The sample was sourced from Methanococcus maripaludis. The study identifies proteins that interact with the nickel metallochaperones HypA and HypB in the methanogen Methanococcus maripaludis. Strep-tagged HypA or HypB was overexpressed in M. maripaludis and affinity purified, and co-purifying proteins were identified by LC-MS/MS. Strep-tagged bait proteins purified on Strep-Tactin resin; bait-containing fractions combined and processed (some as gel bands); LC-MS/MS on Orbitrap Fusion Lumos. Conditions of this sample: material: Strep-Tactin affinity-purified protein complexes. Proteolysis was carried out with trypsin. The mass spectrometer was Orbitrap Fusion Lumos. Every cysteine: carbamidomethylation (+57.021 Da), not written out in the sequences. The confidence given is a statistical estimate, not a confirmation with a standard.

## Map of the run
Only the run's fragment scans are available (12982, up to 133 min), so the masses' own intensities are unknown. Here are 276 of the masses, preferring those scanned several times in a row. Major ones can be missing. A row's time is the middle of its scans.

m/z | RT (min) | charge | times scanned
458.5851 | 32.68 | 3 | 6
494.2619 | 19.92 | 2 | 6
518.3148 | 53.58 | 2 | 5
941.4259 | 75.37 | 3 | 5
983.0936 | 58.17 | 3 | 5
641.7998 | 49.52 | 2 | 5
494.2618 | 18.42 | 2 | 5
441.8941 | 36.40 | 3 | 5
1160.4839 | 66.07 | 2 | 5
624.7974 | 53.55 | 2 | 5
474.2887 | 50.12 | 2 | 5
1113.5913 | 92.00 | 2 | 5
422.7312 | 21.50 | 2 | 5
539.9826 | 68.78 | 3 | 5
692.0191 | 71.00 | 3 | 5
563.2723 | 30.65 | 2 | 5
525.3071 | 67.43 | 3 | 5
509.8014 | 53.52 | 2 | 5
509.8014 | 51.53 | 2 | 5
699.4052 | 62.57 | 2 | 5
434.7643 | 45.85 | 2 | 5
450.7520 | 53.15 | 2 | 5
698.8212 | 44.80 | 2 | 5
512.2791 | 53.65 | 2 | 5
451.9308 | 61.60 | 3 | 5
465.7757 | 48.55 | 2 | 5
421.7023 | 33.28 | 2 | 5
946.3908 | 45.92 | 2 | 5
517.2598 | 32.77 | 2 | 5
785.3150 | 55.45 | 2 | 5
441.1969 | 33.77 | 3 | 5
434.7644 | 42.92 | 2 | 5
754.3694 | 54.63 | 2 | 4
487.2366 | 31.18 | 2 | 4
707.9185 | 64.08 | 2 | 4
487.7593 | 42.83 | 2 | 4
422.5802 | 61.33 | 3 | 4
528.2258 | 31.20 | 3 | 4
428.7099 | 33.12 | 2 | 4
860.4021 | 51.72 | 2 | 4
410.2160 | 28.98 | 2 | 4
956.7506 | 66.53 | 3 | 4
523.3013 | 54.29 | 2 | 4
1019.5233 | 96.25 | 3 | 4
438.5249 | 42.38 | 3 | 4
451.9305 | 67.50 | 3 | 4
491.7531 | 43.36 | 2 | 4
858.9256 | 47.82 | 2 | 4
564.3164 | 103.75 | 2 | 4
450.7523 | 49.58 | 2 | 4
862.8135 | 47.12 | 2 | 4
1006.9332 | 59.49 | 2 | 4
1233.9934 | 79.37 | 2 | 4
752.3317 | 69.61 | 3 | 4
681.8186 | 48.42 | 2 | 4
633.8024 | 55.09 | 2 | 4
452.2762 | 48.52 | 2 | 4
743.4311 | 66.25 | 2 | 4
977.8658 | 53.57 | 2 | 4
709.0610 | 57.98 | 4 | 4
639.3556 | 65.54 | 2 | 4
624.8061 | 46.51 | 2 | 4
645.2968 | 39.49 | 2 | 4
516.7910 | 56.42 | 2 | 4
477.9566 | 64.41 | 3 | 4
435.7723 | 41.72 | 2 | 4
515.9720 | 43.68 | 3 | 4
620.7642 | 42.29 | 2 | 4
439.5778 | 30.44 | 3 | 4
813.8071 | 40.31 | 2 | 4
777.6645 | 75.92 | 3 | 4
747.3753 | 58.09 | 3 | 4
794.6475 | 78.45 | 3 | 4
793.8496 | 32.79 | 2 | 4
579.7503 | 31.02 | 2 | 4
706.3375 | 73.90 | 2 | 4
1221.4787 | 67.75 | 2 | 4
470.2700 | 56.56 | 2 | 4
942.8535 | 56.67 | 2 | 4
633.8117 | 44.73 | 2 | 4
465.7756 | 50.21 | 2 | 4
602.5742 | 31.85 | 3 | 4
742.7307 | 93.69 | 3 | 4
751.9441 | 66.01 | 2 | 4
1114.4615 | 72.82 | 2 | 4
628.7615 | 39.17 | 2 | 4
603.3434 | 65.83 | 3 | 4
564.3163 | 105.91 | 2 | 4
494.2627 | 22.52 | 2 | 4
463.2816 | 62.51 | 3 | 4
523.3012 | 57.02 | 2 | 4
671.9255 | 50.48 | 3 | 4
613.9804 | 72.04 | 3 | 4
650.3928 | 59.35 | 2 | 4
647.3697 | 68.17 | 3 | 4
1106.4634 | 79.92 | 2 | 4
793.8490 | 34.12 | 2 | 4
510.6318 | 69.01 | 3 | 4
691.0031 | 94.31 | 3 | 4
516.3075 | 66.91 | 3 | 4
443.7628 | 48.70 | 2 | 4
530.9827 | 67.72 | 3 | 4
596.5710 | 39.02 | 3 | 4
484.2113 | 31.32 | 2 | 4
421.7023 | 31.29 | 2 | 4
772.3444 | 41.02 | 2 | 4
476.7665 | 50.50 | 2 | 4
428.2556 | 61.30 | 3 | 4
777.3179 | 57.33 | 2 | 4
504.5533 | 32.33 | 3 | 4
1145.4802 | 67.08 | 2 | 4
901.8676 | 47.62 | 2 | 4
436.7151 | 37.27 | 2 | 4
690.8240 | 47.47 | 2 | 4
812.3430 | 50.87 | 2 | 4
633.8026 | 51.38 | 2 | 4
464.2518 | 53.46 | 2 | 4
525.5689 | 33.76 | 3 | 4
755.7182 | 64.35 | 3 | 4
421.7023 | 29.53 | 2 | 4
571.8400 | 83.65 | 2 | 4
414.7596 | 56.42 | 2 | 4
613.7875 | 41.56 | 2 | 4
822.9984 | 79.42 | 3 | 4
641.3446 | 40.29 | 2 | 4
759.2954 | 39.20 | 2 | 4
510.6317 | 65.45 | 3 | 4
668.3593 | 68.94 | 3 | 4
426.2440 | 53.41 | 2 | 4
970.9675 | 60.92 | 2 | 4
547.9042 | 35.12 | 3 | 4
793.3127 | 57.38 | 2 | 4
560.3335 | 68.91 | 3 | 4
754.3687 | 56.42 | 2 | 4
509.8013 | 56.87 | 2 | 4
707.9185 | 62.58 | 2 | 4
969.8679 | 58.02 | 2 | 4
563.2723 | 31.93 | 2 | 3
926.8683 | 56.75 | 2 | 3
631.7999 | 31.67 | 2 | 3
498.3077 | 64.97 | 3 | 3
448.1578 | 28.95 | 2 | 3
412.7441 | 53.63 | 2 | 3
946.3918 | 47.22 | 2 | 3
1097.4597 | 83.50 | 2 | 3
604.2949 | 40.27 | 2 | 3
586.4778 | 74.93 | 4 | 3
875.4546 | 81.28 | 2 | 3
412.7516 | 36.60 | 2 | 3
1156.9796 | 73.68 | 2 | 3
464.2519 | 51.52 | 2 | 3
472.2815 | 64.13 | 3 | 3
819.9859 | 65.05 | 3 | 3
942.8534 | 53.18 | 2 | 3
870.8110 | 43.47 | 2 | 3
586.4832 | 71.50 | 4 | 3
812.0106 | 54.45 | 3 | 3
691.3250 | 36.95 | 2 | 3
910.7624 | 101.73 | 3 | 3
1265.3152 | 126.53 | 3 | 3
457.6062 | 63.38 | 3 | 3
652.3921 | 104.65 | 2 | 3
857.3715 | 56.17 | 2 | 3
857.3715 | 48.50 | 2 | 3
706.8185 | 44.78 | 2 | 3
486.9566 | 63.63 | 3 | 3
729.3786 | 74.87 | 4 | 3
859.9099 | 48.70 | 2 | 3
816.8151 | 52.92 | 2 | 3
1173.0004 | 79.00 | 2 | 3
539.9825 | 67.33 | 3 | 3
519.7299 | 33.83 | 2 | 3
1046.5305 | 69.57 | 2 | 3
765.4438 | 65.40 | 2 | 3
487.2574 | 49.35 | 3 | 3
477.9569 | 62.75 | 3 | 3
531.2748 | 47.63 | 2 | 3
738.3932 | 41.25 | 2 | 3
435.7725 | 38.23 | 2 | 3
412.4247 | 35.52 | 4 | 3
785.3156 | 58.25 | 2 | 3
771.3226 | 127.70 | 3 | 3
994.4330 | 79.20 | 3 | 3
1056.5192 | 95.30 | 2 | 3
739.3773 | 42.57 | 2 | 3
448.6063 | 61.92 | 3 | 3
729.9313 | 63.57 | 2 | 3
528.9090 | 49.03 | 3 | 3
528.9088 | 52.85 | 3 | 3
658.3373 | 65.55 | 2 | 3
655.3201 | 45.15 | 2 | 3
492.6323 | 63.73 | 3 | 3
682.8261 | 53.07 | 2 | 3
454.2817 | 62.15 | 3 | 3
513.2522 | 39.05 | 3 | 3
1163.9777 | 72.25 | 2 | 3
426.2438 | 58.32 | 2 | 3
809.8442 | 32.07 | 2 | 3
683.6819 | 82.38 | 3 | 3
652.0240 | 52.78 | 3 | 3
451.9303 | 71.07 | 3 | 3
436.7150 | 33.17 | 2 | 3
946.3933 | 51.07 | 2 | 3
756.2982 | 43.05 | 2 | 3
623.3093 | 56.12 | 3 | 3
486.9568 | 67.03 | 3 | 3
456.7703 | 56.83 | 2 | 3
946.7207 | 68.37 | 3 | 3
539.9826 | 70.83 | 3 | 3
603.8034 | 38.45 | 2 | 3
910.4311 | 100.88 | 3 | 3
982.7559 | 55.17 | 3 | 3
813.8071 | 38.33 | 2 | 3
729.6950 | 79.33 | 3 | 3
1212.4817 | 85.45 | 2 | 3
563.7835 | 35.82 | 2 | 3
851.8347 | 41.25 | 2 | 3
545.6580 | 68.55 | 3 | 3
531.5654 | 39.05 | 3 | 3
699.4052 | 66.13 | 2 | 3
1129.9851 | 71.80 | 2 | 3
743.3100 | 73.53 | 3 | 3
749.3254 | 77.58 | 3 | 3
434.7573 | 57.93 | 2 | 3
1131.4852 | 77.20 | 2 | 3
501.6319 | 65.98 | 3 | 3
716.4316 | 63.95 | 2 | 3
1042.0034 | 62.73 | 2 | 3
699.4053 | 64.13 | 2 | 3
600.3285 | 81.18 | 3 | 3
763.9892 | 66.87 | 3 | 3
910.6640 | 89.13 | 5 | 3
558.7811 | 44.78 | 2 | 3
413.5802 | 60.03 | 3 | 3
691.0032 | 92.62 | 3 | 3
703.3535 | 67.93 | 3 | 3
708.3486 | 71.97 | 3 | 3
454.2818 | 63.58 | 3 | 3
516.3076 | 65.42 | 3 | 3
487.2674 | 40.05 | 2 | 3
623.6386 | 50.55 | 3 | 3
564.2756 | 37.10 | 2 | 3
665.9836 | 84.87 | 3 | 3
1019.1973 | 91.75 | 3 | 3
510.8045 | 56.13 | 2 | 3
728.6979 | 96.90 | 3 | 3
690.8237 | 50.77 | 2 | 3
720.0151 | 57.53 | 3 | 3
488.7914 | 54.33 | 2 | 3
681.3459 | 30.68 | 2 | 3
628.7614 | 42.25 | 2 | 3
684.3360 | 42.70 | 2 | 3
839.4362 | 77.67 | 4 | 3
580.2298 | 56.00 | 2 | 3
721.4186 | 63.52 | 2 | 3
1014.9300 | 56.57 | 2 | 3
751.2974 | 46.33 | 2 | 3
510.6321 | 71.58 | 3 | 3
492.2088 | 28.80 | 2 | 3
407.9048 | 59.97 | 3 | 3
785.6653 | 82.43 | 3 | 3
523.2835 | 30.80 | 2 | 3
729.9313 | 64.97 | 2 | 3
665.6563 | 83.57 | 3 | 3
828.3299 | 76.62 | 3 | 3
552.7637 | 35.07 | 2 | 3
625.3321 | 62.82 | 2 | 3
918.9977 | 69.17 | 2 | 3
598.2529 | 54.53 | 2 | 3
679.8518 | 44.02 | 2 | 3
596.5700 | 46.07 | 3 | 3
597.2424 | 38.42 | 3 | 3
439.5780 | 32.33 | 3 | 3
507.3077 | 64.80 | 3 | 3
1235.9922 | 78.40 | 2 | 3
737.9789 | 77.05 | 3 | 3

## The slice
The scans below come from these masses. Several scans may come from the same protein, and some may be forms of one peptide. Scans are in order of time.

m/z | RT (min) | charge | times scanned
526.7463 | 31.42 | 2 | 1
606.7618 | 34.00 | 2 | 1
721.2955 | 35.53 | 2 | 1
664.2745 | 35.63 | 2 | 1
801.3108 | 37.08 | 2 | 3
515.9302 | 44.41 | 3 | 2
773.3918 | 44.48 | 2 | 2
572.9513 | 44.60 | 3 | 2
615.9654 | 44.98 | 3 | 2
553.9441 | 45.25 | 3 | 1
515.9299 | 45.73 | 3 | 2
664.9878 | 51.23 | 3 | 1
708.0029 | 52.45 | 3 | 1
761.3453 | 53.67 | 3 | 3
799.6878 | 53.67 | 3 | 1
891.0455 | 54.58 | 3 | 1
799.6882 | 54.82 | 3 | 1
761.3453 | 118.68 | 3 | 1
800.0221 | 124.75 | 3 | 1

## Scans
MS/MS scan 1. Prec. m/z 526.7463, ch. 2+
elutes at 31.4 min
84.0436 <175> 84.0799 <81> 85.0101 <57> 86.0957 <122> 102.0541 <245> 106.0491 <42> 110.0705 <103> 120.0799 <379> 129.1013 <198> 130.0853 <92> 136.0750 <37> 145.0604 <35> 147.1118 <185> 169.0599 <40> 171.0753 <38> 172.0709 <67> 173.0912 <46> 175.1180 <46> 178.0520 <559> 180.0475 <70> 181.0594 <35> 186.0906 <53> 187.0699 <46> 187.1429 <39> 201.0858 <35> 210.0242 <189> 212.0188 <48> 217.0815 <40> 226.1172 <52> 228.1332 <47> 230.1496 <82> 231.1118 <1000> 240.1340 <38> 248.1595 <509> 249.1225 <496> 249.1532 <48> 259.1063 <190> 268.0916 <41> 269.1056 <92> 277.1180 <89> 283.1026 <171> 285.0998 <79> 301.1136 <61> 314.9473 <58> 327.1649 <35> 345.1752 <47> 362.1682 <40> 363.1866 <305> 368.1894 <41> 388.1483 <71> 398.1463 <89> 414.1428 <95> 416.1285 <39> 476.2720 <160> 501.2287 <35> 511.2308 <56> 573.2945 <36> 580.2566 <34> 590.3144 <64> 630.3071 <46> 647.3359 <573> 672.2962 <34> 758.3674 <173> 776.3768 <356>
Candidate: EFEGNLDTK
Estimated probability: 0.99
Also possible: none found
Peak annotations:
84.0436	imm. E-H2O
84.0799	imm. K-NH3
86.0957	imm. L/I
102.0541	a1
120.0799	imm. F
129.1013	y1-H2O
130.0853	y1-NH3
147.1118	y1
169.0599	int. EG-H2O
172.0709	int. GN
187.0699	int. EG
217.0815	int. DT
228.1332	int. NL
230.1496	y2-H2O
248.1595	y2
249.1225	a2
259.1063	b2-H2O
277.1180	b2
283.1026	int. EGN-H2O
301.1136	int. EGN
345.1752	y3-H2O
363.1866	y3
388.1483	b3-H2O
476.2720	y4
590.3144	y5
630.3071	y6-NH3
647.3359	y6
672.2962	b6-H2O
758.3674	y7-H2O
776.3768	y7

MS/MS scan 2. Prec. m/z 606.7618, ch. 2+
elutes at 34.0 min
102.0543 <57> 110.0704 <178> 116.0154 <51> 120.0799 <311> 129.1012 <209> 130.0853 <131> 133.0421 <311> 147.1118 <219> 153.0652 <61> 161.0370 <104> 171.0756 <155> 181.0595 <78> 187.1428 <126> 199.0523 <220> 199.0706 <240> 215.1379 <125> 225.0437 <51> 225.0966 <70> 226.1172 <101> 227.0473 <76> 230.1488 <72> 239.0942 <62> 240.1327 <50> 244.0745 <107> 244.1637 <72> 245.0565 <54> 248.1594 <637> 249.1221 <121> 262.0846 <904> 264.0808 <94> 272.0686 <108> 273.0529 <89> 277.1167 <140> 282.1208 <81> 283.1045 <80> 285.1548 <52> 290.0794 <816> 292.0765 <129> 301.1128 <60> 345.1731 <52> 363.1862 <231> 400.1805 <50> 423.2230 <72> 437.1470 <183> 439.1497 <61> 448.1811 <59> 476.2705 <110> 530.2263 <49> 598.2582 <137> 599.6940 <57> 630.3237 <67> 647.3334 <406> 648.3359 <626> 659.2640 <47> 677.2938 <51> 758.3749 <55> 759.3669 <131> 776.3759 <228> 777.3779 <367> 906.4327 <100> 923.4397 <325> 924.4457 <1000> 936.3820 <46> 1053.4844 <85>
Compared with scan 1, the neutral mass is about 160.03 Da heavier. Shared peaks include that scan's y1, y2, y3, y4, y6 and y7. Shifted by that mass: that scan's b2 to 437.1470 (b3 here).
Candidate: CEFEGNLDTK
Estimated probability: 0.99
Also possible: none found
Peak annotations:
102.0543	imm. E
120.0799	imm. F
129.1012	y1-H2O
130.0853	y1-NH3
133.0421	a1
147.1118	y1
230.1488	y2-H2O
248.1594	y2
249.1221	int. EF-CO
262.0846	a2
272.0686	b2-H2O
277.1167	int. EF
283.1045	int. EGN-H2O
285.1548	int. GNL
290.0794	b2
301.1128	int. EGN
345.1731	y3-H2O
363.1862	y3
400.1805	int. GNLD
437.1470	b3
448.1811	int. FEGN
476.2705	y4
647.3334	y6
776.3759	y7
923.4397	y8

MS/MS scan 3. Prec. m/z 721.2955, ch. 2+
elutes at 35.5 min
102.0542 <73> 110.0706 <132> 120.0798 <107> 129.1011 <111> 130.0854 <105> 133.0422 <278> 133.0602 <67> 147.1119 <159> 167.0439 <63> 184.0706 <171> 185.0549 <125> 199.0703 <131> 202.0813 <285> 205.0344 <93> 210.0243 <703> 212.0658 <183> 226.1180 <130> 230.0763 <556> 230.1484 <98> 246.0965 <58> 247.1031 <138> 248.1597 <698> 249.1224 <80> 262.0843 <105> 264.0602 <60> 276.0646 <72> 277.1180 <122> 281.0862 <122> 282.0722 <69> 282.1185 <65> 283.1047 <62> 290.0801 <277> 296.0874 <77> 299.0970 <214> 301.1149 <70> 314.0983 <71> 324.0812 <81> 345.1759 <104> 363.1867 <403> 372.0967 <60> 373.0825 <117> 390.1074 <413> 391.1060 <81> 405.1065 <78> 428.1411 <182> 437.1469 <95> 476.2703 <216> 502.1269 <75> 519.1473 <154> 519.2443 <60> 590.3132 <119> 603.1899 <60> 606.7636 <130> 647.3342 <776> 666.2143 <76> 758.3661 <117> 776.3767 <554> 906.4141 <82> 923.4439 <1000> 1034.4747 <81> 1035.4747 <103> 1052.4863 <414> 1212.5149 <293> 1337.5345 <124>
Against scan 2, this peptide measures about 229.07 Da heavier. Shared peaks include that scan's y1, y2, y3, y4, y6, y7 and y8. Moved by the same mass: scan 2's b2 to 519.1473 (b4 here), b3 to 666.2143 (b5 here).
Candidate: NDCEFEGNLDTK
Estimated probability: 0.99
Also possible: none found
Peak annotations:
102.0542	imm. E
120.0798	imm. F
129.1011	y1-H2O
130.0854	y1-NH3
133.0422	imm. C(cam)
147.1119	y1
202.0813	a2
212.0658	b2-H2O
230.0763	b2
230.1484	y2-H2O
248.1597	y2
249.1224	int. EF-CO
262.0843	int. CE-CO
276.0646	int. DC
277.1180	int. EF
283.1047	int. EGN-H2O
290.0801	int. CE
301.1149	int. EGN
345.1759	y3-H2O
363.1867	y3
372.0967	b3-H2O
373.0825	b3-NH3
390.1074	b3
405.1065	int. DCE
437.1469	int. CEF
476.2703	y4
502.1269	b4-NH3
519.1473	b4
590.3132	y5
606.7636	y10++
647.3342	y6
666.2143	b5
758.3661	y7-H2O
776.3767	y7
906.4141	y8-NH3
923.4439	y8
1034.4747	y9-H2O
1035.4747	y9-H2O M+1
1052.4863	y9
1212.5149	y10

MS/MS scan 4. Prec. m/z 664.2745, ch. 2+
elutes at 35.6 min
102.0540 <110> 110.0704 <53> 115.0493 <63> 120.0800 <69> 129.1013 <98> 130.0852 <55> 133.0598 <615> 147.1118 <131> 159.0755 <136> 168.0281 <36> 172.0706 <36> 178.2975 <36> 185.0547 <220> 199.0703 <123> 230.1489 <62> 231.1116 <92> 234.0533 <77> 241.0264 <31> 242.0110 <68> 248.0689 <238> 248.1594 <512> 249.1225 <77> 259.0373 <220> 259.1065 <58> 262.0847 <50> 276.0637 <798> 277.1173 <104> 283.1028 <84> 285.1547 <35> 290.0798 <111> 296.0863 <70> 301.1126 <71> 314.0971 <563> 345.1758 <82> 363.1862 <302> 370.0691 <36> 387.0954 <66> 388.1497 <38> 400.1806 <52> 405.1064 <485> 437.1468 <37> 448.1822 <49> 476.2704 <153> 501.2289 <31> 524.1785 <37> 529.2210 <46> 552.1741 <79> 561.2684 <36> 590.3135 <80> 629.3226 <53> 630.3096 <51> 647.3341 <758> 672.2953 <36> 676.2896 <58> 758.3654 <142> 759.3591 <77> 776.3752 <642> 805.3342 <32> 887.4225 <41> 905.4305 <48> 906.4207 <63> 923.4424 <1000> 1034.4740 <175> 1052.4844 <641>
Relative to scan 3, the neutral mass is about 114.04 Da lighter. Recurring here: that scan's y2, y3, y4, y5, y6, y7, y8 and y9. Moved by the same mass: scan 3's b3 to 276.0637 (b2 here), b4 to 405.1064 (b3 here), b5 to 552.1741 (b4 here).
Candidate: DCEFEGNLDTK
Estimated probability: 0.99
Also possible: none found
Peak annotations:
102.0540	imm. E
120.0800	imm. F
129.1013	y1-H2O
130.0852	y1-NH3
147.1118	y1
172.0706	int. GN
230.1489	y2-H2O
248.0689	a2
248.1594	y2
249.1225	int. EF-CO
259.1065	int. EF-H2O
262.0847	int. CE-CO
276.0637	b2
277.1173	int. EF
283.1028	int. EGN-H2O
285.1547	int. GNL
290.0798	int. CE
301.1126	int. EGN
345.1758	y3-H2O
363.1862	y3
387.0954	b3-H2O
400.1806	int. GNLD
405.1064	b3
437.1468	int. CEF
448.1822	int. FEGN
476.2704	y4
524.1785	a4
552.1741	b4
590.3135	y5
629.3226	y6-H2O
630.3096	y6-NH3
647.3341	y6
758.3654	y7-H2O
776.3752	y7
905.4305	y8-H2O
906.4207	y8-NH3
923.4424	y8
1034.4740	y9-H2O
1052.4844	y9

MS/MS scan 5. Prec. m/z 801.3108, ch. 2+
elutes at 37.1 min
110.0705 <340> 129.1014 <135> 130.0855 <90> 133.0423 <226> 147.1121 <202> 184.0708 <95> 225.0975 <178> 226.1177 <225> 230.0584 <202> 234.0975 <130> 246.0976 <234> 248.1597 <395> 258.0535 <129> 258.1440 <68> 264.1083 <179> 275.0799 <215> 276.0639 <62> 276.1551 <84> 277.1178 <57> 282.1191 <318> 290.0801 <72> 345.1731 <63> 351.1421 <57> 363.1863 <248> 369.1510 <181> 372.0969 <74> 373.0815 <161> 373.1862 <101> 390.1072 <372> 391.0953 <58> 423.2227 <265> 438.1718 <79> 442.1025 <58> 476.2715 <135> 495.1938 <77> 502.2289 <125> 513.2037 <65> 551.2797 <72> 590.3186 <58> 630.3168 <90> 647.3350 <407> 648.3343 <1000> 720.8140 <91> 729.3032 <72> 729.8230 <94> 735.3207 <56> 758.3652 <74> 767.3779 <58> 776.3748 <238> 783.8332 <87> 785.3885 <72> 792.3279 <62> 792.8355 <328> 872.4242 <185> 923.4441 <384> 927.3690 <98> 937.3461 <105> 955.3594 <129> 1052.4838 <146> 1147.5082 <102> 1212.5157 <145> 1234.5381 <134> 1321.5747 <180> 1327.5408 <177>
Relative to scan 3, the neutral mass is about 160.03 Da heavier. Shared peaks include scan 3's y3, y4, y5, y6, y7, y8, y9 and y10. Moved by the same mass: that scan's b2 to 390.1072 (b3 here).
Candidate: CNDCEFEGNLDTK
Estimated probability: 0.99
Also possible: none found
Peak annotations:
129.1014	y1-H2O
130.0855	y1-NH3
133.0423	a1
147.1121	y1
248.1597	y2
258.0535	b2-NH3
275.0799	b2
345.1731	y3-H2O
363.1863	y3
372.0969	b3-H2O
373.0815	b3-NH3
390.1072	b3
476.2715	y4
590.3186	y5
647.3350	y6
758.3652	y7-H2O
776.3748	y7
923.4441	y8
1052.4838	y9
1212.5157	y10
1327.5408	y11

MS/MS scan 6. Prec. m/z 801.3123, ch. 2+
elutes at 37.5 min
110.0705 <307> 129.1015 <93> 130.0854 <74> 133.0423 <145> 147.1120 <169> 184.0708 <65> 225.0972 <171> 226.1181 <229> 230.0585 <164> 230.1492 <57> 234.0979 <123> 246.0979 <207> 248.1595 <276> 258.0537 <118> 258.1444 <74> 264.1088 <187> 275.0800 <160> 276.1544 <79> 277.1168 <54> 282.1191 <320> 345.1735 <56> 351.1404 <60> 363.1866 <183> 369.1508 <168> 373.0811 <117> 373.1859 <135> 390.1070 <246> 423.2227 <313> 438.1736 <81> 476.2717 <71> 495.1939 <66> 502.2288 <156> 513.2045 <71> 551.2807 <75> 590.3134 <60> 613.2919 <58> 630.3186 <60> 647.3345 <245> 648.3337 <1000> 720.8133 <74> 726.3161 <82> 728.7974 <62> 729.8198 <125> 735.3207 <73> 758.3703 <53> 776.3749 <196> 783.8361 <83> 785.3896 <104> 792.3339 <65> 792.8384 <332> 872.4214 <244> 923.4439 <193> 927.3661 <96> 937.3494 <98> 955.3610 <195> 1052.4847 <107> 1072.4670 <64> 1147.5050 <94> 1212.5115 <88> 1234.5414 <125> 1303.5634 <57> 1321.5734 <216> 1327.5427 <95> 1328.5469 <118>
The same precursor as scan 5 and at about the same time. Shared peaks include scan 5's y4, y5, y6, y7, y8, y9, y10 and y11.
Candidate: CNDCEFEGNLDTK
Estimated probability: 0.99
Also possible: none found
Peak annotations:
129.1015	y1-H2O
130.0854	y1-NH3
133.0423	a1
147.1120	y1
230.1492	y2-H2O
248.1595	y2
258.0537	b2-NH3
275.0800	b2
345.1735	y3-H2O
363.1866	y3
373.0811	b3-NH3
390.1070	b3
476.2717	y4
590.3134	y5
647.3345	y6
758.3703	y7-H2O
776.3749	y7
923.4439	y8
1052.4847	y9
1212.5115	y10
1327.5427	y11
1328.5469	y11 M+1

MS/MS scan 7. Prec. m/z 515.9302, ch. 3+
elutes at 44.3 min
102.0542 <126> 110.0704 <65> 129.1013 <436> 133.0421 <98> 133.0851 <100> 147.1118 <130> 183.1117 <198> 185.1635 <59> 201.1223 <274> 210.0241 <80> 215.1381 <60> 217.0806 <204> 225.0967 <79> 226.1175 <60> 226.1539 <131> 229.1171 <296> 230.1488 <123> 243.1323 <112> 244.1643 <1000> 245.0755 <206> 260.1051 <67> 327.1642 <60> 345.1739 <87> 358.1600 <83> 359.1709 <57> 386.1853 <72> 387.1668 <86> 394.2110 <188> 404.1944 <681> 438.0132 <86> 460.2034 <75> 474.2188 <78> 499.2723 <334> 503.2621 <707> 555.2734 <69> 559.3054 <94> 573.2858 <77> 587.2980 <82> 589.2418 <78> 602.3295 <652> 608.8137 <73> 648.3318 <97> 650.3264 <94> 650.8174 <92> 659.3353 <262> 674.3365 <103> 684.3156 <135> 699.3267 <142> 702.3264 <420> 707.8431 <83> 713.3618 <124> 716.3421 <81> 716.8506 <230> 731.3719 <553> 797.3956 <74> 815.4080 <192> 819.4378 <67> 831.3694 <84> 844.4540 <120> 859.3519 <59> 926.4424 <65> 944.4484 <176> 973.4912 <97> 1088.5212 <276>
Candidate: LDTKDELEVVCPK
Estimated probability: 0.99
Also possible: none found
Peak annotations:
102.0542	imm. E
129.1013	y1-H2O
133.0421	imm. C(cam)
147.1118	y1
201.1223	a2
215.1381	int. EL-CO
217.0806	int. DT
226.1539	y2-H2O
229.1171	b2
230.1488	int. TK
243.1323	int. EL
244.1643	y2
245.0755	int. DE
260.1051	int. VC
327.1642	int. DTK-H2O
345.1739	int. DTK
358.1600	int. DEL
359.1709	int. VVC
386.1853	y3-H2O
387.1668	y3-NH3
404.1944	y3
460.2034	int. DTKD
474.2188	int. TKDE
503.2621	y4
555.2734	b5-H2O
573.2858	b5
602.3295	y5
608.8137	y10++
650.3264	y11-H2O++
650.8174	y11-NH3++
659.3353	y11++
674.3365	a6
684.3156	b6-H2O
702.3264	b6
707.8431	y12-H2O++
713.3618	y6-H2O
716.8506	y12++
731.3719	y6
797.3956	b7-H2O
815.4080	b7
844.4540	y7
926.4424	b8-H2O
944.4484	b8
973.4912	y8
1088.5212	y9

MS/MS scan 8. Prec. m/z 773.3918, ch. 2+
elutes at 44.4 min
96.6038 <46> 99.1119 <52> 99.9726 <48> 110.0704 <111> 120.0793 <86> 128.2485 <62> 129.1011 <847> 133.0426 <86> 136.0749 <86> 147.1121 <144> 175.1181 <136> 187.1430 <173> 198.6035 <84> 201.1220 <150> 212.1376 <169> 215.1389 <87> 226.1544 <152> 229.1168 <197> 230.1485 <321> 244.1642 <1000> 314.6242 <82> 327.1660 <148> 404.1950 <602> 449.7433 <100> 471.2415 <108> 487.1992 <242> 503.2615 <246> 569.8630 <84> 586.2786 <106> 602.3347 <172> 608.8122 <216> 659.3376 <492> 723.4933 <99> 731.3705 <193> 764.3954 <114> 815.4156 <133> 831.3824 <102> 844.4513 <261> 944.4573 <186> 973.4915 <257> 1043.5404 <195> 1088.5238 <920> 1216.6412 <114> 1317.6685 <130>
Same neutral mass as scan 7, at another charge and at about the same time. Recurring here: that scan's y4, y5, y6, y7, y8, y9, y10++ and y11++.
Candidate: LDTKDELEVVCPK
Estimated probability: 0.99
Also possible: none found
Peak annotations:
129.1011	y1-H2O
133.0426	imm. C(cam)
147.1121	y1
201.1220	a2
212.1376	int. TK-H2O
226.1544	y2-H2O
229.1168	b2
230.1485	int. TK
244.1642	y2
404.1950	y3
471.2415	int. ELEV
487.1992	int. DELE
503.2615	y4
602.3347	y5
608.8122	y10++
659.3376	y11++
731.3705	y6
764.3954	parent-H2O++
815.4156	b7
844.4513	y7
944.4573	b8
973.4915	y8
1088.5238	y9
1317.6685	y11

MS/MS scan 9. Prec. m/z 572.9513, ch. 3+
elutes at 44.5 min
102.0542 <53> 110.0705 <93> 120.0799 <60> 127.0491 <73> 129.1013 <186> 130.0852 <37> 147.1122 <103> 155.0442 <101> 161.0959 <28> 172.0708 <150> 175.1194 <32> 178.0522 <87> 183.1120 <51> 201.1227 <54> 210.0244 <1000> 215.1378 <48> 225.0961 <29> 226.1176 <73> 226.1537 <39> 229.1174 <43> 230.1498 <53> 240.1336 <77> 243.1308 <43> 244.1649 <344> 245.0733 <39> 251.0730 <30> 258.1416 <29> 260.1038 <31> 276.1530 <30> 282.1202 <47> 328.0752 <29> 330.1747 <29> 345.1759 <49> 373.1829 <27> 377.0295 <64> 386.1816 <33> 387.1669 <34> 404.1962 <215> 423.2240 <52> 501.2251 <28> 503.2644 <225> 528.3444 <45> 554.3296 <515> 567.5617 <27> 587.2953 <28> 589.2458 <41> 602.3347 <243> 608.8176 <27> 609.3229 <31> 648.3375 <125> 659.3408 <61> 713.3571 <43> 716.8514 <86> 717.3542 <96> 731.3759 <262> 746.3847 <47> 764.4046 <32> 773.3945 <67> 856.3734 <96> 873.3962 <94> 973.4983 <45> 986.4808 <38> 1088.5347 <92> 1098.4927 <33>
Against scan 8, the neutral mass is about 171.06 Da heavier. Recurring here: that scan's y3, y4, y5, y6, y8, y9, y10++ and y11++. Shifted by that mass: that scan's b7 to 986.4808 (b9 here).
Candidate: GNLDTKDELEVVCPK
Estimated probability: 0.99
Also possible: none found
Peak annotations:
102.0542	imm. E
129.1013	y1-H2O
130.0852	y1-NH3
147.1122	y1
155.0442	b2-NH3
172.0708	b2
201.1227	int. LD-CO
226.1537	y2-H2O
229.1174	int. LD
230.1498	int. TK
244.1649	y2
260.1038	int. VC
345.1759	int. DTK
387.1669	y3-NH3
404.1962	y3
501.2251	b5
503.2644	y4
602.3347	y5
608.8176	y10++
609.3229	y10++ M+1
648.3375	b12-H2O++
659.3408	y11++
713.3571	y6-H2O
716.8514	y12++
717.3542	y12++ M+1
731.3759	y6
773.3945	y13++
856.3734	b8-NH3
873.3962	b8
973.4983	y8
986.4808	b9
1088.5347	y9
1098.4927	b10-NH3

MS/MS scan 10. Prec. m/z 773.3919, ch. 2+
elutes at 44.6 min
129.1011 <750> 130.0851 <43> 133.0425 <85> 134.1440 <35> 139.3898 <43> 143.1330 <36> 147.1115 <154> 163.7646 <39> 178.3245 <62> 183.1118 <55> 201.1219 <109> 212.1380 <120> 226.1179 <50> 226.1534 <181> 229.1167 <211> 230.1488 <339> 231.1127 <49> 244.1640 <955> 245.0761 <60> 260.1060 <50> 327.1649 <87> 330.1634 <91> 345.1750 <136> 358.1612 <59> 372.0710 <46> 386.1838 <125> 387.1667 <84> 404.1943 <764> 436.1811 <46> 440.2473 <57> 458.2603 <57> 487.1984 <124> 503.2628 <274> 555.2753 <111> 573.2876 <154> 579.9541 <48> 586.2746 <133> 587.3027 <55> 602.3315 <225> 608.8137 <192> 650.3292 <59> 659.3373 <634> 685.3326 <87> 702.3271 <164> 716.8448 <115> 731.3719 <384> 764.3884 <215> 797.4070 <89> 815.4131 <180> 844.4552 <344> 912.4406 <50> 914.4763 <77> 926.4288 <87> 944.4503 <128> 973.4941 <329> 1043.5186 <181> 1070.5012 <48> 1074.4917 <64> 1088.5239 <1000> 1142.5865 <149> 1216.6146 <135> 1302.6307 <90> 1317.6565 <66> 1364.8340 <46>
Same precursor as scan 8 and at about the same time. Shared peaks include that scan's y5, y6, y7, y8, y9, y10++, y11 and y11++.
Candidate: LDTKDELEVVCPK
Estimated probability: 0.99
Also possible: none found
Peak annotations:
129.1011	y1-H2O
130.0851	y1-NH3
133.0425	imm. C(cam)
147.1115	y1
201.1219	a2
212.1380	int. TK-H2O
226.1534	y2-H2O
229.1167	b2
230.1488	int. TK
244.1640	y2
245.0761	int. DE
260.1060	int. VC
327.1649	int. DTK-H2O
330.1634	b3
345.1750	int. DTK
358.1612	int. DEL
386.1838	y3-H2O
387.1667	y3-NH3
404.1943	y3
440.2473	b4-H2O
458.2603	b4
487.1984	int. DELE
503.2628	y4
555.2753	b5-H2O
573.2876	b5
602.3315	y5
608.8137	y10++
650.3292	y11-H2O++
659.3373	y11++
702.3271	b6
716.8448	y12++
731.3719	y6
764.3884	parent-H2O++
797.4070	b7-H2O
815.4131	b7
844.4552	y7
944.4503	b8
973.4941	y8
1043.5186	b9
1070.5012	y9-H2O
1088.5239	y9
1142.5865	b10
1216.6146	y10
1302.6307	b11
1317.6565	y11

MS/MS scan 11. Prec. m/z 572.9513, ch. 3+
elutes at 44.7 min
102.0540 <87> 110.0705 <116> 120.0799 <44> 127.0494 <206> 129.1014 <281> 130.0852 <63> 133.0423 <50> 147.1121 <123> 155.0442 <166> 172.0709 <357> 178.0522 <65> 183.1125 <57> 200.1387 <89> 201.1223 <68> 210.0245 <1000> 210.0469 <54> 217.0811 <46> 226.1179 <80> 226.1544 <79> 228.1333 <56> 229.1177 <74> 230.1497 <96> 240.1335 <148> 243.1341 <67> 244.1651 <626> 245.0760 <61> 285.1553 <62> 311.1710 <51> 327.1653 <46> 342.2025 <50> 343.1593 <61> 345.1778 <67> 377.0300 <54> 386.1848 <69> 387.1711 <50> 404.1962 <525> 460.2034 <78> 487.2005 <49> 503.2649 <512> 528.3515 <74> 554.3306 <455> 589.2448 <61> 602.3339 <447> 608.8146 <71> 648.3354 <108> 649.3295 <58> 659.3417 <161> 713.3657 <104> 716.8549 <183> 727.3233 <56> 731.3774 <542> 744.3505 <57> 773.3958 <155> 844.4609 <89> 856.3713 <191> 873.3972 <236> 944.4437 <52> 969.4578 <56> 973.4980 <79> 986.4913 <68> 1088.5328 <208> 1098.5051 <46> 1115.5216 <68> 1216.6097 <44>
The same precursor as scan 9 and at about the same time. Recurring here: that scan's y5, y6, y8, y9, y10++, y11++, y12++ and y13++.
Candidate: GNLDTKDELEVVCPK
Estimated probability: 0.99
Also possible: none found
Peak annotations:
102.0540	imm. E
129.1014	y1-H2O
130.0852	y1-NH3
133.0423	imm. C(cam)
147.1121	y1
155.0442	b2-NH3
172.0709	b2
200.1387	int. NL-CO
201.1223	int. LD-CO
217.0811	int. DT
226.1544	y2-H2O
228.1333	int. NL
229.1177	int. LD
230.1497	int. TK
243.1341	int. EL
244.1651	y2
245.0760	int. DE
285.1553	b3
327.1653	int. DTK-H2O
342.2025	int. LEV
343.1593	int. NLD
345.1778	int. DTK
386.1848	y3-H2O
387.1711	y3-NH3
404.1962	y3
460.2034	int. DTKD
487.2005	int. DELE
503.2649	y4
602.3339	y5
608.8146	y10++
648.3354	b12-H2O++
659.3417	y11++
713.3657	y6-H2O
716.8549	y12++
727.3233	b7-NH3
731.3774	y6
744.3505	b7
773.3958	y13++
844.4609	y7
856.3713	b8-NH3
873.3972	b8
969.4578	b9-NH3
973.4980	y8
986.4913	b9
1088.5328	y9
1098.5051	b10-NH3
1115.5216	b10
1216.6097	y10

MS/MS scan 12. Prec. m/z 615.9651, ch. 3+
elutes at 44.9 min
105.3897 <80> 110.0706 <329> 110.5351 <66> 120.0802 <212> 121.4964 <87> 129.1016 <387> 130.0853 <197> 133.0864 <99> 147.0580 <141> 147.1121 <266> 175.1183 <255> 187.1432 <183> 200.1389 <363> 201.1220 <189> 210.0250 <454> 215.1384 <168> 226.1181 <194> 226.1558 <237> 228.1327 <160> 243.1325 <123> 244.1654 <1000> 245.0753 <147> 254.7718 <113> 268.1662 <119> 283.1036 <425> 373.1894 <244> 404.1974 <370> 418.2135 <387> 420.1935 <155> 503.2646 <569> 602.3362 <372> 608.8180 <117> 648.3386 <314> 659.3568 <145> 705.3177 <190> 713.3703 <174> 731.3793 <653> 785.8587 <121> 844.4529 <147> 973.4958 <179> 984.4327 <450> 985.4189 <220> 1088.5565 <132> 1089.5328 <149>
Relative to scan 9, the neutral mass is about 129.04 Da heavier. Recurring here: scan 9's y1, y2, y3, y4, y5, y6, y8 and y10++.
Candidate: EGNLDTKDELEVVCPK
Estimated probability: 0.99
Also possible: none found
Peak annotations:
129.1016	y1-H2O
130.0853	y1-NH3
147.1121	y1
200.1389	int. NL-CO
215.1384	int. EL-CO
226.1558	y2-H2O
228.1327	int. NL
243.1325	int. EL
244.1654	y2
245.0753	int. DE
283.1036	b3-H2O
404.1974	y3
503.2646	y4
602.3362	y5
608.8180	y10++
713.3703	y6-H2O
731.3793	y6
844.4529	y7
973.4958	y8
984.4327	b9-H2O
985.4189	b9-NH3

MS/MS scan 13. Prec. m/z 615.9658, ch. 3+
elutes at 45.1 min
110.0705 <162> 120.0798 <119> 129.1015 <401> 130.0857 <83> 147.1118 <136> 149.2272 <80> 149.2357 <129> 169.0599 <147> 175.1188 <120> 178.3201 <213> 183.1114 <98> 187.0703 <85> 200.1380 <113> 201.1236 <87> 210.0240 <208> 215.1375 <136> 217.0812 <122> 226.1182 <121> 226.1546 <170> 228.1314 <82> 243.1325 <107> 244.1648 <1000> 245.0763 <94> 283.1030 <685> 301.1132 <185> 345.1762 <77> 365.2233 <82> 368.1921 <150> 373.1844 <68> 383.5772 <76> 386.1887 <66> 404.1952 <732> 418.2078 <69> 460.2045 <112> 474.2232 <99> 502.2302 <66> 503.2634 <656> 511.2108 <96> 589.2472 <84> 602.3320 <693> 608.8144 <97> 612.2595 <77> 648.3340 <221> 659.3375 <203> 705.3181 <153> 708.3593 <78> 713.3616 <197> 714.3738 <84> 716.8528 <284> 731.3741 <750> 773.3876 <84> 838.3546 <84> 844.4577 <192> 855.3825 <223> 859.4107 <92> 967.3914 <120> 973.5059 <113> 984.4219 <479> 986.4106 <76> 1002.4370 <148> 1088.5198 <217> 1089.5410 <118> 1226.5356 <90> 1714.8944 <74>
The same precursor as scan 12 and at about the same time. Recurring here: scan 12's y2, y3, y4, y5, y6, y7, y8 and y10++.
Candidate: EGNLDTKDELEVVCPK
Estimated probability: 0.99
Also possible: none found
Peak annotations:
129.1015	y1-H2O
130.0857	y1-NH3
147.1118	y1
169.0599	b2-H2O
187.0703	b2
200.1380	int. NL-CO
215.1375	int. EL-CO
217.0812	int. DT
226.1546	y2-H2O
228.1314	int. NL
243.1325	int. EL
244.1648	y2
245.0763	int. DE
283.1030	b3-H2O
301.1132	b3
345.1762	int. DTK
404.1952	y3
460.2045	int. DTKD
503.2634	y4
511.2108	b5-H2O
602.3320	y5
608.8144	y10++
612.2595	b6-H2O
659.3375	y11++
713.3616	y6-H2O
716.8528	y12++
731.3741	y6
773.3876	y13++
844.4577	y7
855.3825	b8-H2O
973.5059	y8
984.4219	b9-H2O
1002.4370	b9
1088.5198	y9

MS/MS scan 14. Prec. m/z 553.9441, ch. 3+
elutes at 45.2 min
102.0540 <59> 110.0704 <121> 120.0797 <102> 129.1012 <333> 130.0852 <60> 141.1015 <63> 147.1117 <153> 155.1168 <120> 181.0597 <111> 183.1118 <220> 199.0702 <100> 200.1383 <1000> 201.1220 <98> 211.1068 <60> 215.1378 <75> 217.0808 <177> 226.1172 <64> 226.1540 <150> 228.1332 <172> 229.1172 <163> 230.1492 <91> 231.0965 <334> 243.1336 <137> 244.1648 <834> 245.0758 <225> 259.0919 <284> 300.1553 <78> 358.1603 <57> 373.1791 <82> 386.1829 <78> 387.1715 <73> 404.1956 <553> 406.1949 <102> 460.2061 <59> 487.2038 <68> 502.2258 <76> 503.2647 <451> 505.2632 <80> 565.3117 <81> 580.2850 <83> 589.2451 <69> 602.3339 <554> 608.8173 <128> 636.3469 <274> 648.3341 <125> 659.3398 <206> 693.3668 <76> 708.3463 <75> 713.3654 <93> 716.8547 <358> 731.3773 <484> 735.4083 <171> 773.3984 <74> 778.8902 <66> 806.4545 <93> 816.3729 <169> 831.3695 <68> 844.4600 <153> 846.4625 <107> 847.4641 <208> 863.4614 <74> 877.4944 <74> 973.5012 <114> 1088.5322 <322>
Against scan 9, the neutral mass is about 57.02 Da lighter. Recurring here: that scan's y5, y6, y8, y9, y10++, y11++, y12++ and y13++. Moved by the same mass: that scan's b8 to 816.3729 (b7 here).
Candidate: NLDTKDELEVVCPK
Estimated probability: 0.99
Also possible: none found
Peak annotations:
102.0540	imm. E
129.1012	y1-H2O
130.0852	y1-NH3
147.1117	y1
199.0702	int. DT-H2O
200.1383	a2
201.1220	int. LD-CO
211.1068	b2-NH3
215.1378	int. EL-CO
217.0808	int. DT
226.1540	y2-H2O
228.1332	b2
229.1172	int. LD
230.1492	int. TK
243.1336	int. EL
244.1648	y2
245.0758	int. DE
358.1603	int. DEL
386.1829	y3-H2O
387.1715	y3-NH3
404.1956	y3
460.2061	int. DTKD
487.2038	int. DELE
503.2647	y4
602.3339	y5
608.8173	y10++
659.3398	y11++
708.3463	y12-NH3++
713.3654	y6-H2O
716.8547	y12++
731.3773	y6
773.3984	y13++
816.3729	b7
844.4600	y7
973.5012	y8
1088.5322	y9

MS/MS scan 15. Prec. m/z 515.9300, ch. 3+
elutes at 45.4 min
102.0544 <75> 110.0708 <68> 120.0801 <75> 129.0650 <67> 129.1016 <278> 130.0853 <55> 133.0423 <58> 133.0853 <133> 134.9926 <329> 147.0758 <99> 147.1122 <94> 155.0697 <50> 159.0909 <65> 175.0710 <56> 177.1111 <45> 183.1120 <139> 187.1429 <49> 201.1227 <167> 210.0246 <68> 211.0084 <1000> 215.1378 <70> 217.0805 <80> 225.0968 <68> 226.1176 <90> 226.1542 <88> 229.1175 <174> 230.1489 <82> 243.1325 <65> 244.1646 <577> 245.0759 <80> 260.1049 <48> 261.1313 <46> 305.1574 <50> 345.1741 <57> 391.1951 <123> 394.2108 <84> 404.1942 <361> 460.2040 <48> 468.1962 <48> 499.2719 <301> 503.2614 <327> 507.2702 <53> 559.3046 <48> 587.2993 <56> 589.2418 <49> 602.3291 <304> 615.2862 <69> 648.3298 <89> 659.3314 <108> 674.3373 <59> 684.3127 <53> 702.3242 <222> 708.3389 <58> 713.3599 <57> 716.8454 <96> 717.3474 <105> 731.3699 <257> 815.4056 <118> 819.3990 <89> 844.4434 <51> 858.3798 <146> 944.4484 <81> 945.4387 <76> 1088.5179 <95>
The same precursor as scan 7. The peaks in common include that scan's y3, y4, y5, y6, y7, y9, y11++ and y12++.
Candidate: LDTKDELEVVCPK
Estimated probability: 0.99
Also possible: none found
Peak annotations:
102.0544	imm. E
129.1016	y1-H2O
130.0853	y1-NH3
133.0423	imm. C(cam)
147.1122	y1
201.1227	a2
226.1542	y2-H2O
229.1175	b2
244.1646	y2
345.1741	int. DTK
404.1942	y3
503.2614	y4
602.3291	y5
659.3314	y11++
684.3127	b6-H2O
702.3242	b6
708.3389	y12-NH3++
713.3599	y6-H2O
716.8454	y12++
717.3474	y12++ M+1
731.3699	y6
815.4056	b7
844.4434	y7
944.4484	b8
1088.5179	y9

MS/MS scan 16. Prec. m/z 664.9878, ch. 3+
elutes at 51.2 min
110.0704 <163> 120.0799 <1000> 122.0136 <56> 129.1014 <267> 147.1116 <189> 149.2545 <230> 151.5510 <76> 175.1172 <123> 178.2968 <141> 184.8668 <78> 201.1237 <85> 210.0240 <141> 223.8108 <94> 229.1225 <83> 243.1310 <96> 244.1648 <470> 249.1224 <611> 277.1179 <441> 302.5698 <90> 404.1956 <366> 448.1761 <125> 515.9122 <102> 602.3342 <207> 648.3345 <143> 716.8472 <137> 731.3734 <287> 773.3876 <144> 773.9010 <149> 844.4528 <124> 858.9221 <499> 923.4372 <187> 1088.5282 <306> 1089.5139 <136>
Compared with scan 13, the neutral mass is about 147.07 Da heavier. Shared peaks include scan 13's y2, y3, y5, y6, y7, y9, y12++ and y13++. Moved by the same mass: that scan's b3 to 448.1761 (b4 here).
Candidate: FEGNLDTKDELEVVCPK
Estimated probability: 0.99
Also possible: none found
Peak annotations:
120.0799	imm. F
129.1014	y1-H2O
147.1116	y1
243.1310	int. EL
244.1648	y2
249.1224	a2
277.1179	b2
404.1956	y3
448.1761	b4
602.3342	y5
716.8472	y12++
731.3734	y6
773.3876	y13++
844.4528	y7
858.9221	y15++
923.4372	y16++
1088.5282	y9

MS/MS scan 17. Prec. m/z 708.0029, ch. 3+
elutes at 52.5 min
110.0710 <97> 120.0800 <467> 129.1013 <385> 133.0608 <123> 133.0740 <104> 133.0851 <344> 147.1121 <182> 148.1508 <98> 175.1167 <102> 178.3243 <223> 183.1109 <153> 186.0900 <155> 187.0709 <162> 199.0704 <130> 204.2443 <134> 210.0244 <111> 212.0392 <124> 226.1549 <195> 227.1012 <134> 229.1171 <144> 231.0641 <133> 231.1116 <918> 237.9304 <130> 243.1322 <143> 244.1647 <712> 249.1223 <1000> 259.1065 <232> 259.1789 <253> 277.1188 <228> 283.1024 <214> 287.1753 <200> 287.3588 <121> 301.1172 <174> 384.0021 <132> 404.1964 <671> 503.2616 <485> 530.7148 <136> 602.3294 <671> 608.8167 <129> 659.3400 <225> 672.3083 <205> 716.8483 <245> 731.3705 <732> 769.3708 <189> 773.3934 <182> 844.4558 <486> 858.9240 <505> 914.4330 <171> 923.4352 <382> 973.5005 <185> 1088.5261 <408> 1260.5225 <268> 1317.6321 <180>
Against scan 16, this peptide measures about 129.05 Da heavier. The peaks in common include scan 16's y5, y6, y7, y9, y12++, y13++, y15++ and y16++.
Candidate: EFEGNLDTKDELEVVCPK
Estimated probability: 0.99
Also possible: none found
Peak annotations:
120.0800	imm. F
129.1013	y1-H2O
147.1121	y1
187.0709	int. EG
226.1549	y2-H2O
229.1171	int. LD
243.1322	int. EL
244.1647	y2
249.1223	a2
259.1065	b2-H2O
277.1188	b2
404.1964	y3
503.2616	y4
602.3294	y5
608.8167	y10++
659.3400	y11++
716.8483	y12++
731.3705	y6
773.3934	y13++
844.4558	y7
858.9240	y15++
914.4330	y16-H2O++
923.4352	y16++
973.5005	y8
1088.5261	y9
1260.5225	b11-H2O

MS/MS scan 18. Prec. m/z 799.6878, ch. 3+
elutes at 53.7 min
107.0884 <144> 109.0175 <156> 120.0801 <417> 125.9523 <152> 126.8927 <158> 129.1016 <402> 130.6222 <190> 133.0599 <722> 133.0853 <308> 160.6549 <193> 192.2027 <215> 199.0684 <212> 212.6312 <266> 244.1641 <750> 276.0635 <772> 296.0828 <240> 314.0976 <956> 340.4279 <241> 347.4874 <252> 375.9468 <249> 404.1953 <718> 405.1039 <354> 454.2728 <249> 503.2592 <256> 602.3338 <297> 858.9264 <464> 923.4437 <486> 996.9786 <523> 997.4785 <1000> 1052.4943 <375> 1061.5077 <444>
Compared with scan 17, the neutral mass is about 275.05 Da heavier. The peaks in common include that scan's y2, y3, y4, y5, y15++ and y16++.
Candidate: DCEFEGNLDTKDELEVVCPK
Estimated probability: 0.90
Also possible: none found
Peak annotations:
120.0801	imm. F
129.1016	y1-H2O
244.1641	y2
276.0635	b2
404.1953	y3
405.1039	b3
503.2592	y4
602.3338	y5
858.9264	y15++
923.4437	y16++
996.9786	y17++
997.4785	y17++ M+1
1052.4943	y18-H2O++
1061.5077	y18++

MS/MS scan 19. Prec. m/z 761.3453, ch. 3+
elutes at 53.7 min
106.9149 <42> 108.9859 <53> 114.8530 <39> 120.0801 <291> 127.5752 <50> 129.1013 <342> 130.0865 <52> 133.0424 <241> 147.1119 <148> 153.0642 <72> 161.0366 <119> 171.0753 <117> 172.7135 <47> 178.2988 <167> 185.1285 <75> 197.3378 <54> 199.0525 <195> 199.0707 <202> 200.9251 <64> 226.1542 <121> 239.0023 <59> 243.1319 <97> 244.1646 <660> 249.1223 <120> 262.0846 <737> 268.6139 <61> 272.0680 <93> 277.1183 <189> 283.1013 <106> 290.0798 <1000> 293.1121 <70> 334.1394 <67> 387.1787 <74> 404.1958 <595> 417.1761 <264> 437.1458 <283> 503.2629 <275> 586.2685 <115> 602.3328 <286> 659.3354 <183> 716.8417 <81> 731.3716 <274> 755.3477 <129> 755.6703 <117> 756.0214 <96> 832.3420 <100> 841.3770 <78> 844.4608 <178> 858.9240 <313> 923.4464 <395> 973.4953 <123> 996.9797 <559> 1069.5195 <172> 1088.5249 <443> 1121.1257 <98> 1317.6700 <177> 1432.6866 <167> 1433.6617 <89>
Against scan 18, the neutral mass is about 115.03 Da lighter. The peaks in common include scan 18's y2, y3, y4, y5, y15++, y16++ and y17++. Shifted by that mass: that scan's b3 to 290.0798 (b2 here).
Candidate: CEFEGNLDTKDELEVVCPK
Estimated probability: 0.99
Also possible: none found
Peak annotations:
120.0801	imm. F
129.1013	y1-H2O
130.0865	y1-NH3
133.0424	a1
147.1119	y1
226.1542	y2-H2O
243.1319	int. EL
244.1646	y2
249.1223	int. EF-CO
262.0846	a2
272.0680	b2-H2O
277.1183	int. EF
290.0798	b2
334.1394	int. FEG
404.1958	y3
437.1458	b3
503.2629	y4
602.3328	y5
659.3354	y11++
716.8417	y12++
731.3716	y6
755.3477	parent-H2O+++
755.6703	parent-NH3+++
844.4608	y7
858.9240	y15++
923.4464	y16++
973.4953	y8
996.9797	y17++
1088.5249	y9
1317.6700	y11
1432.6866	y12

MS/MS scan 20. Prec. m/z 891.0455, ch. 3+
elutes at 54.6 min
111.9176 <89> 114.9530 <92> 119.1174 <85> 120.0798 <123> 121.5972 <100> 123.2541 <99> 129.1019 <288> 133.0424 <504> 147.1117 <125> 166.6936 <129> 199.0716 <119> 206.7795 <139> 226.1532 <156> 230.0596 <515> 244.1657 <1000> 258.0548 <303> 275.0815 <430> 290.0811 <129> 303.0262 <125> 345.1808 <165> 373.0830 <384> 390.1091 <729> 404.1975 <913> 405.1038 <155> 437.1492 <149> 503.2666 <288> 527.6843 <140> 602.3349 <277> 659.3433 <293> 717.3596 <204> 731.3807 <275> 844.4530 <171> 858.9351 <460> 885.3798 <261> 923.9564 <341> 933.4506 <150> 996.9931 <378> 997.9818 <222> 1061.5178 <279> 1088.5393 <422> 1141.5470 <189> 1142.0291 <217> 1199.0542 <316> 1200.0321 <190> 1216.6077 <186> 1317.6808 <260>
Compared with scan 18, this peptide measures about 274.07 Da heavier. Shared peaks include that scan's y2, y3, y4, y5, y15++, y17++ and y18++.
Candidate: CNDCEFEGNLDTKDELEVVCPK
Estimated probability: 0.99
Also possible: none found
Peak annotations:
120.0798	imm. F
129.1019	y1-H2O
133.0424	a1
147.1117	y1
244.1657	y2
258.0548	b2-NH3
275.0815	b2
290.0811	int. CE
345.1808	int. DTK
373.0830	b3-NH3
390.1091	b3
404.1975	y3
437.1492	int. CEF
503.2666	y4
602.3349	y5
659.3433	y11++
731.3807	y6
844.4530	y7
858.9351	y15++
885.3798	parent-NH3+++
996.9931	y17++
1061.5178	y18++
1088.5393	y9
1199.0542	y20++
1216.6077	y10
1317.6808	y11

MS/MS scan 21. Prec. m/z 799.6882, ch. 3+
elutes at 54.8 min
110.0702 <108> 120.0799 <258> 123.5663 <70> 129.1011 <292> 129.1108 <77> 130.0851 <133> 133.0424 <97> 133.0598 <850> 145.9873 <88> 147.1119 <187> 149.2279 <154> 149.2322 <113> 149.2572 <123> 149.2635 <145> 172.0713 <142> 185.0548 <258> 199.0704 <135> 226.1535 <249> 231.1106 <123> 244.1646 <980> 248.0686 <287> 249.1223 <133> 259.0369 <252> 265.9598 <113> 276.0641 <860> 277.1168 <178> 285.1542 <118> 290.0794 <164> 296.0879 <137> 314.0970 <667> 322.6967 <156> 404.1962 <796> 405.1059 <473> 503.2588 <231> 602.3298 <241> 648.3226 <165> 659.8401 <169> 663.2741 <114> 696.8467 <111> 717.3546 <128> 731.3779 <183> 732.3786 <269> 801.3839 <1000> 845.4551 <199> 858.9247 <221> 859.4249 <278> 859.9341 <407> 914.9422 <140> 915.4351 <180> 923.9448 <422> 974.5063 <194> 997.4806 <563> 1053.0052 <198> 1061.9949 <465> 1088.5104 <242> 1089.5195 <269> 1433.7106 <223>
Same precursor as scan 18. The peaks in common include that scan's b2, b3, y2, y3, y4, y5 and y15++.
Candidate: DCEFEGNLDTKDELEVVCPK
Estimated probability: 0.99
Also possible: none found
Peak annotations:
120.0799	imm. F
129.1011	y1-H2O
130.0851	y1-NH3
133.0424	imm. C(cam)
147.1119	y1
226.1535	y2-H2O
244.1646	y2
248.0686	a2
276.0641	b2
285.1542	int. GNL
404.1962	y3
405.1059	b3
503.2588	y4
602.3298	y5
731.3779	y6
858.9247	y15++
859.4249	y15++ M+1
859.9341	y15++ M+2
914.9422	y16-NH3++

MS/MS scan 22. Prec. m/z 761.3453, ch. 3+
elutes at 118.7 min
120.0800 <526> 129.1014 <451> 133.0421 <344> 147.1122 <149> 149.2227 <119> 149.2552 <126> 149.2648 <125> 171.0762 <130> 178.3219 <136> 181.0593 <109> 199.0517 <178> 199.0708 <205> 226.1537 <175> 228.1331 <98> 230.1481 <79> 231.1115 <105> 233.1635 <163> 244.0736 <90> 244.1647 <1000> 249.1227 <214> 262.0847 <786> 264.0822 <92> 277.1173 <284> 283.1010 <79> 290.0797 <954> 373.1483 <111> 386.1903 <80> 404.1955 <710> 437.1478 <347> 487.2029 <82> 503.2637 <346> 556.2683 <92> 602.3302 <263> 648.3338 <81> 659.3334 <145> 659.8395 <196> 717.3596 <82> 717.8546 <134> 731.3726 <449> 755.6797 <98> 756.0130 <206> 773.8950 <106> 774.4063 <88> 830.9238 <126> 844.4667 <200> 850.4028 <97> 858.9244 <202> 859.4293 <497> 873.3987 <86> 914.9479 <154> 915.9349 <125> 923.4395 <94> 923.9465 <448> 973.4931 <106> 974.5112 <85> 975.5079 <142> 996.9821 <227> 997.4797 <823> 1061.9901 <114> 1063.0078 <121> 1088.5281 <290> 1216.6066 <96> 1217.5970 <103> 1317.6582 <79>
Same precursor as scan 19, but 65 min later. The peaks in common include that scan's y6, y8, y9, y11, y11++, y15++, y16++ and y17++.
Candidate: CEFEGNLDTKDELEVVCPK
Estimated probability: 0.99
Also possible: none found
Peak annotations:
120.0800	imm. F
129.1014	y1-H2O
133.0421	a1
147.1122	y1
226.1537	y2-H2O
228.1331	int. NL
230.1481	int. TK
244.1647	y2
249.1227	int. EF-CO
262.0847	a2
277.1173	int. EF
290.0797	b2
404.1955	y3
437.1478	b3
487.2029	int. DELE
503.2637	y4
602.3302	y5
659.3334	y11++
659.8395	y11++ M+1
731.3726	y6
850.4028	y15-NH3++
858.9244	y15++
923.4395	y16++
973.4931	y8
996.9821	y17++
1088.5281	y9
1317.6582	y11

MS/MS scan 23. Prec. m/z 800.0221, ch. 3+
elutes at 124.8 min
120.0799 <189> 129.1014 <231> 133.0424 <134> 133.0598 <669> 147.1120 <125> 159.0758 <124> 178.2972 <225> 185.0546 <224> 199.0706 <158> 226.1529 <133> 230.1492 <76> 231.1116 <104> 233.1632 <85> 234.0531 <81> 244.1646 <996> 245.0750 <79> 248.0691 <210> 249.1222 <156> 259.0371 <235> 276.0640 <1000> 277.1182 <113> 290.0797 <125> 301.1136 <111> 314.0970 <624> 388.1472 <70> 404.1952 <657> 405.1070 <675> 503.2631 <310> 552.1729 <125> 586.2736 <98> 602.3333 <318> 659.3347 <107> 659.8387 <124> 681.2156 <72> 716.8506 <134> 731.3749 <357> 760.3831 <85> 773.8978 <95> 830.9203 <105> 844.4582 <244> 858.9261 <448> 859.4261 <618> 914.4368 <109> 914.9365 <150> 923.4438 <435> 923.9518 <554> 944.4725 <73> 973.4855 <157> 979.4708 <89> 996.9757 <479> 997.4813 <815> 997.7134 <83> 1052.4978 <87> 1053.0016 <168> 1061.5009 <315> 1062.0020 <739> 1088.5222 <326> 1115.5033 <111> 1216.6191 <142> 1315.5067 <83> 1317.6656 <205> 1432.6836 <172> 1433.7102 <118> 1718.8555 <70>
Against scan 10, the neutral mass is about 852.28 Da heavier. Shared peaks include that scan's y6, y7, y8, y9, y10, y11, y11++ and y12++.
Candidate: DCEFEGDLDTKDELEVVCPK
Estimated probability: 0.90
Also possible: none found
Peak annotations:
120.0799	imm. F
129.1014	y1-H2O
133.0424	imm. C(cam)
147.1120	y1
226.1529	y2-H2O
230.1492	int. TK
244.1646	y2
245.0750	int. DE
248.0691	a2
249.1222	int. EF-CO
276.0640	b2
277.1182	int. EF
290.0797	int. CE
404.1952	y3
405.1070	b3
503.2631	y4
552.1729	b4
602.3333	y5
659.3347	y11++
659.8387	y11++ M+1
681.2156	b5
716.8506	y12++
731.3749	y6
844.4582	y7
859.4261	y15++
914.9365	y16-H2O++
973.4855	y8
997.4813	y17++
1053.0016	y18-H2O++
1062.0020	y18++
1088.5222	y9
1216.6191	y10
1317.6656	y11
1432.6836	y12

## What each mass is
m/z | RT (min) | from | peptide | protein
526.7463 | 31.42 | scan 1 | EFEGNLDTK | hypA
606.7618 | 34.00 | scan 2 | CEFEGNLDTK | hypA
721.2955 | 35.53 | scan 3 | NDCEFEGNLDTK | hypA
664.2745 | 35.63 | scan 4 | DCEFEGNLDTK | hypA
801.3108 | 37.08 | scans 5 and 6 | CNDCEFEGNLDTK | hypA
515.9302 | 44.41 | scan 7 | LDTKDELEVVCPK | hypA
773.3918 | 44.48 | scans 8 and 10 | LDTKDELEVVCPK | hypA
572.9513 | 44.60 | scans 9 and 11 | GNLDTKDELEVVCPK | hypA
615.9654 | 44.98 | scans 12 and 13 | EGNLDTKDELEVVCPK | hypA
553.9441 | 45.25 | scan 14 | NLDTKDELEVVCPK | hypA
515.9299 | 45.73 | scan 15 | LDTKDELEVVCPK | hypA
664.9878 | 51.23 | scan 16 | FEGNLDTKDELEVVCPK | hypA
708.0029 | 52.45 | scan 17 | EFEGNLDTKDELEVVCPK | hypA
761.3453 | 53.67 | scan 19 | CEFEGNLDTKDELEVVCPK | hypA
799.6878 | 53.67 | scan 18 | DCEFEGNLDTKDELEVVCPK | hypA
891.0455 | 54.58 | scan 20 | CNDCEFEGNLDTKDELEVVCPK | hypA
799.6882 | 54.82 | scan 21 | DCEFEGNLDTKDELEVVCPK | hypA
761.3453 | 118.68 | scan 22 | CEFEGNLDTKDELEVVCPK | hypA
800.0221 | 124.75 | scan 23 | DCEFEGDLDTKDELEVVCPK | hypA (or a close relative)

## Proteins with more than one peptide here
- Scans 1, 2, 3, 4, 5, 6, 7, 8, 9, 10, 11, 12, 13, 14, 15, 16, 17, 18, 19, 20, 21, 22 and 23: 15 peptides of Hydrogenase maturation factor HypA (hypA, Q6M0H0). These scans cover residues 78-99 of its 126 residues. 1 of the peptides could also come from a close relative.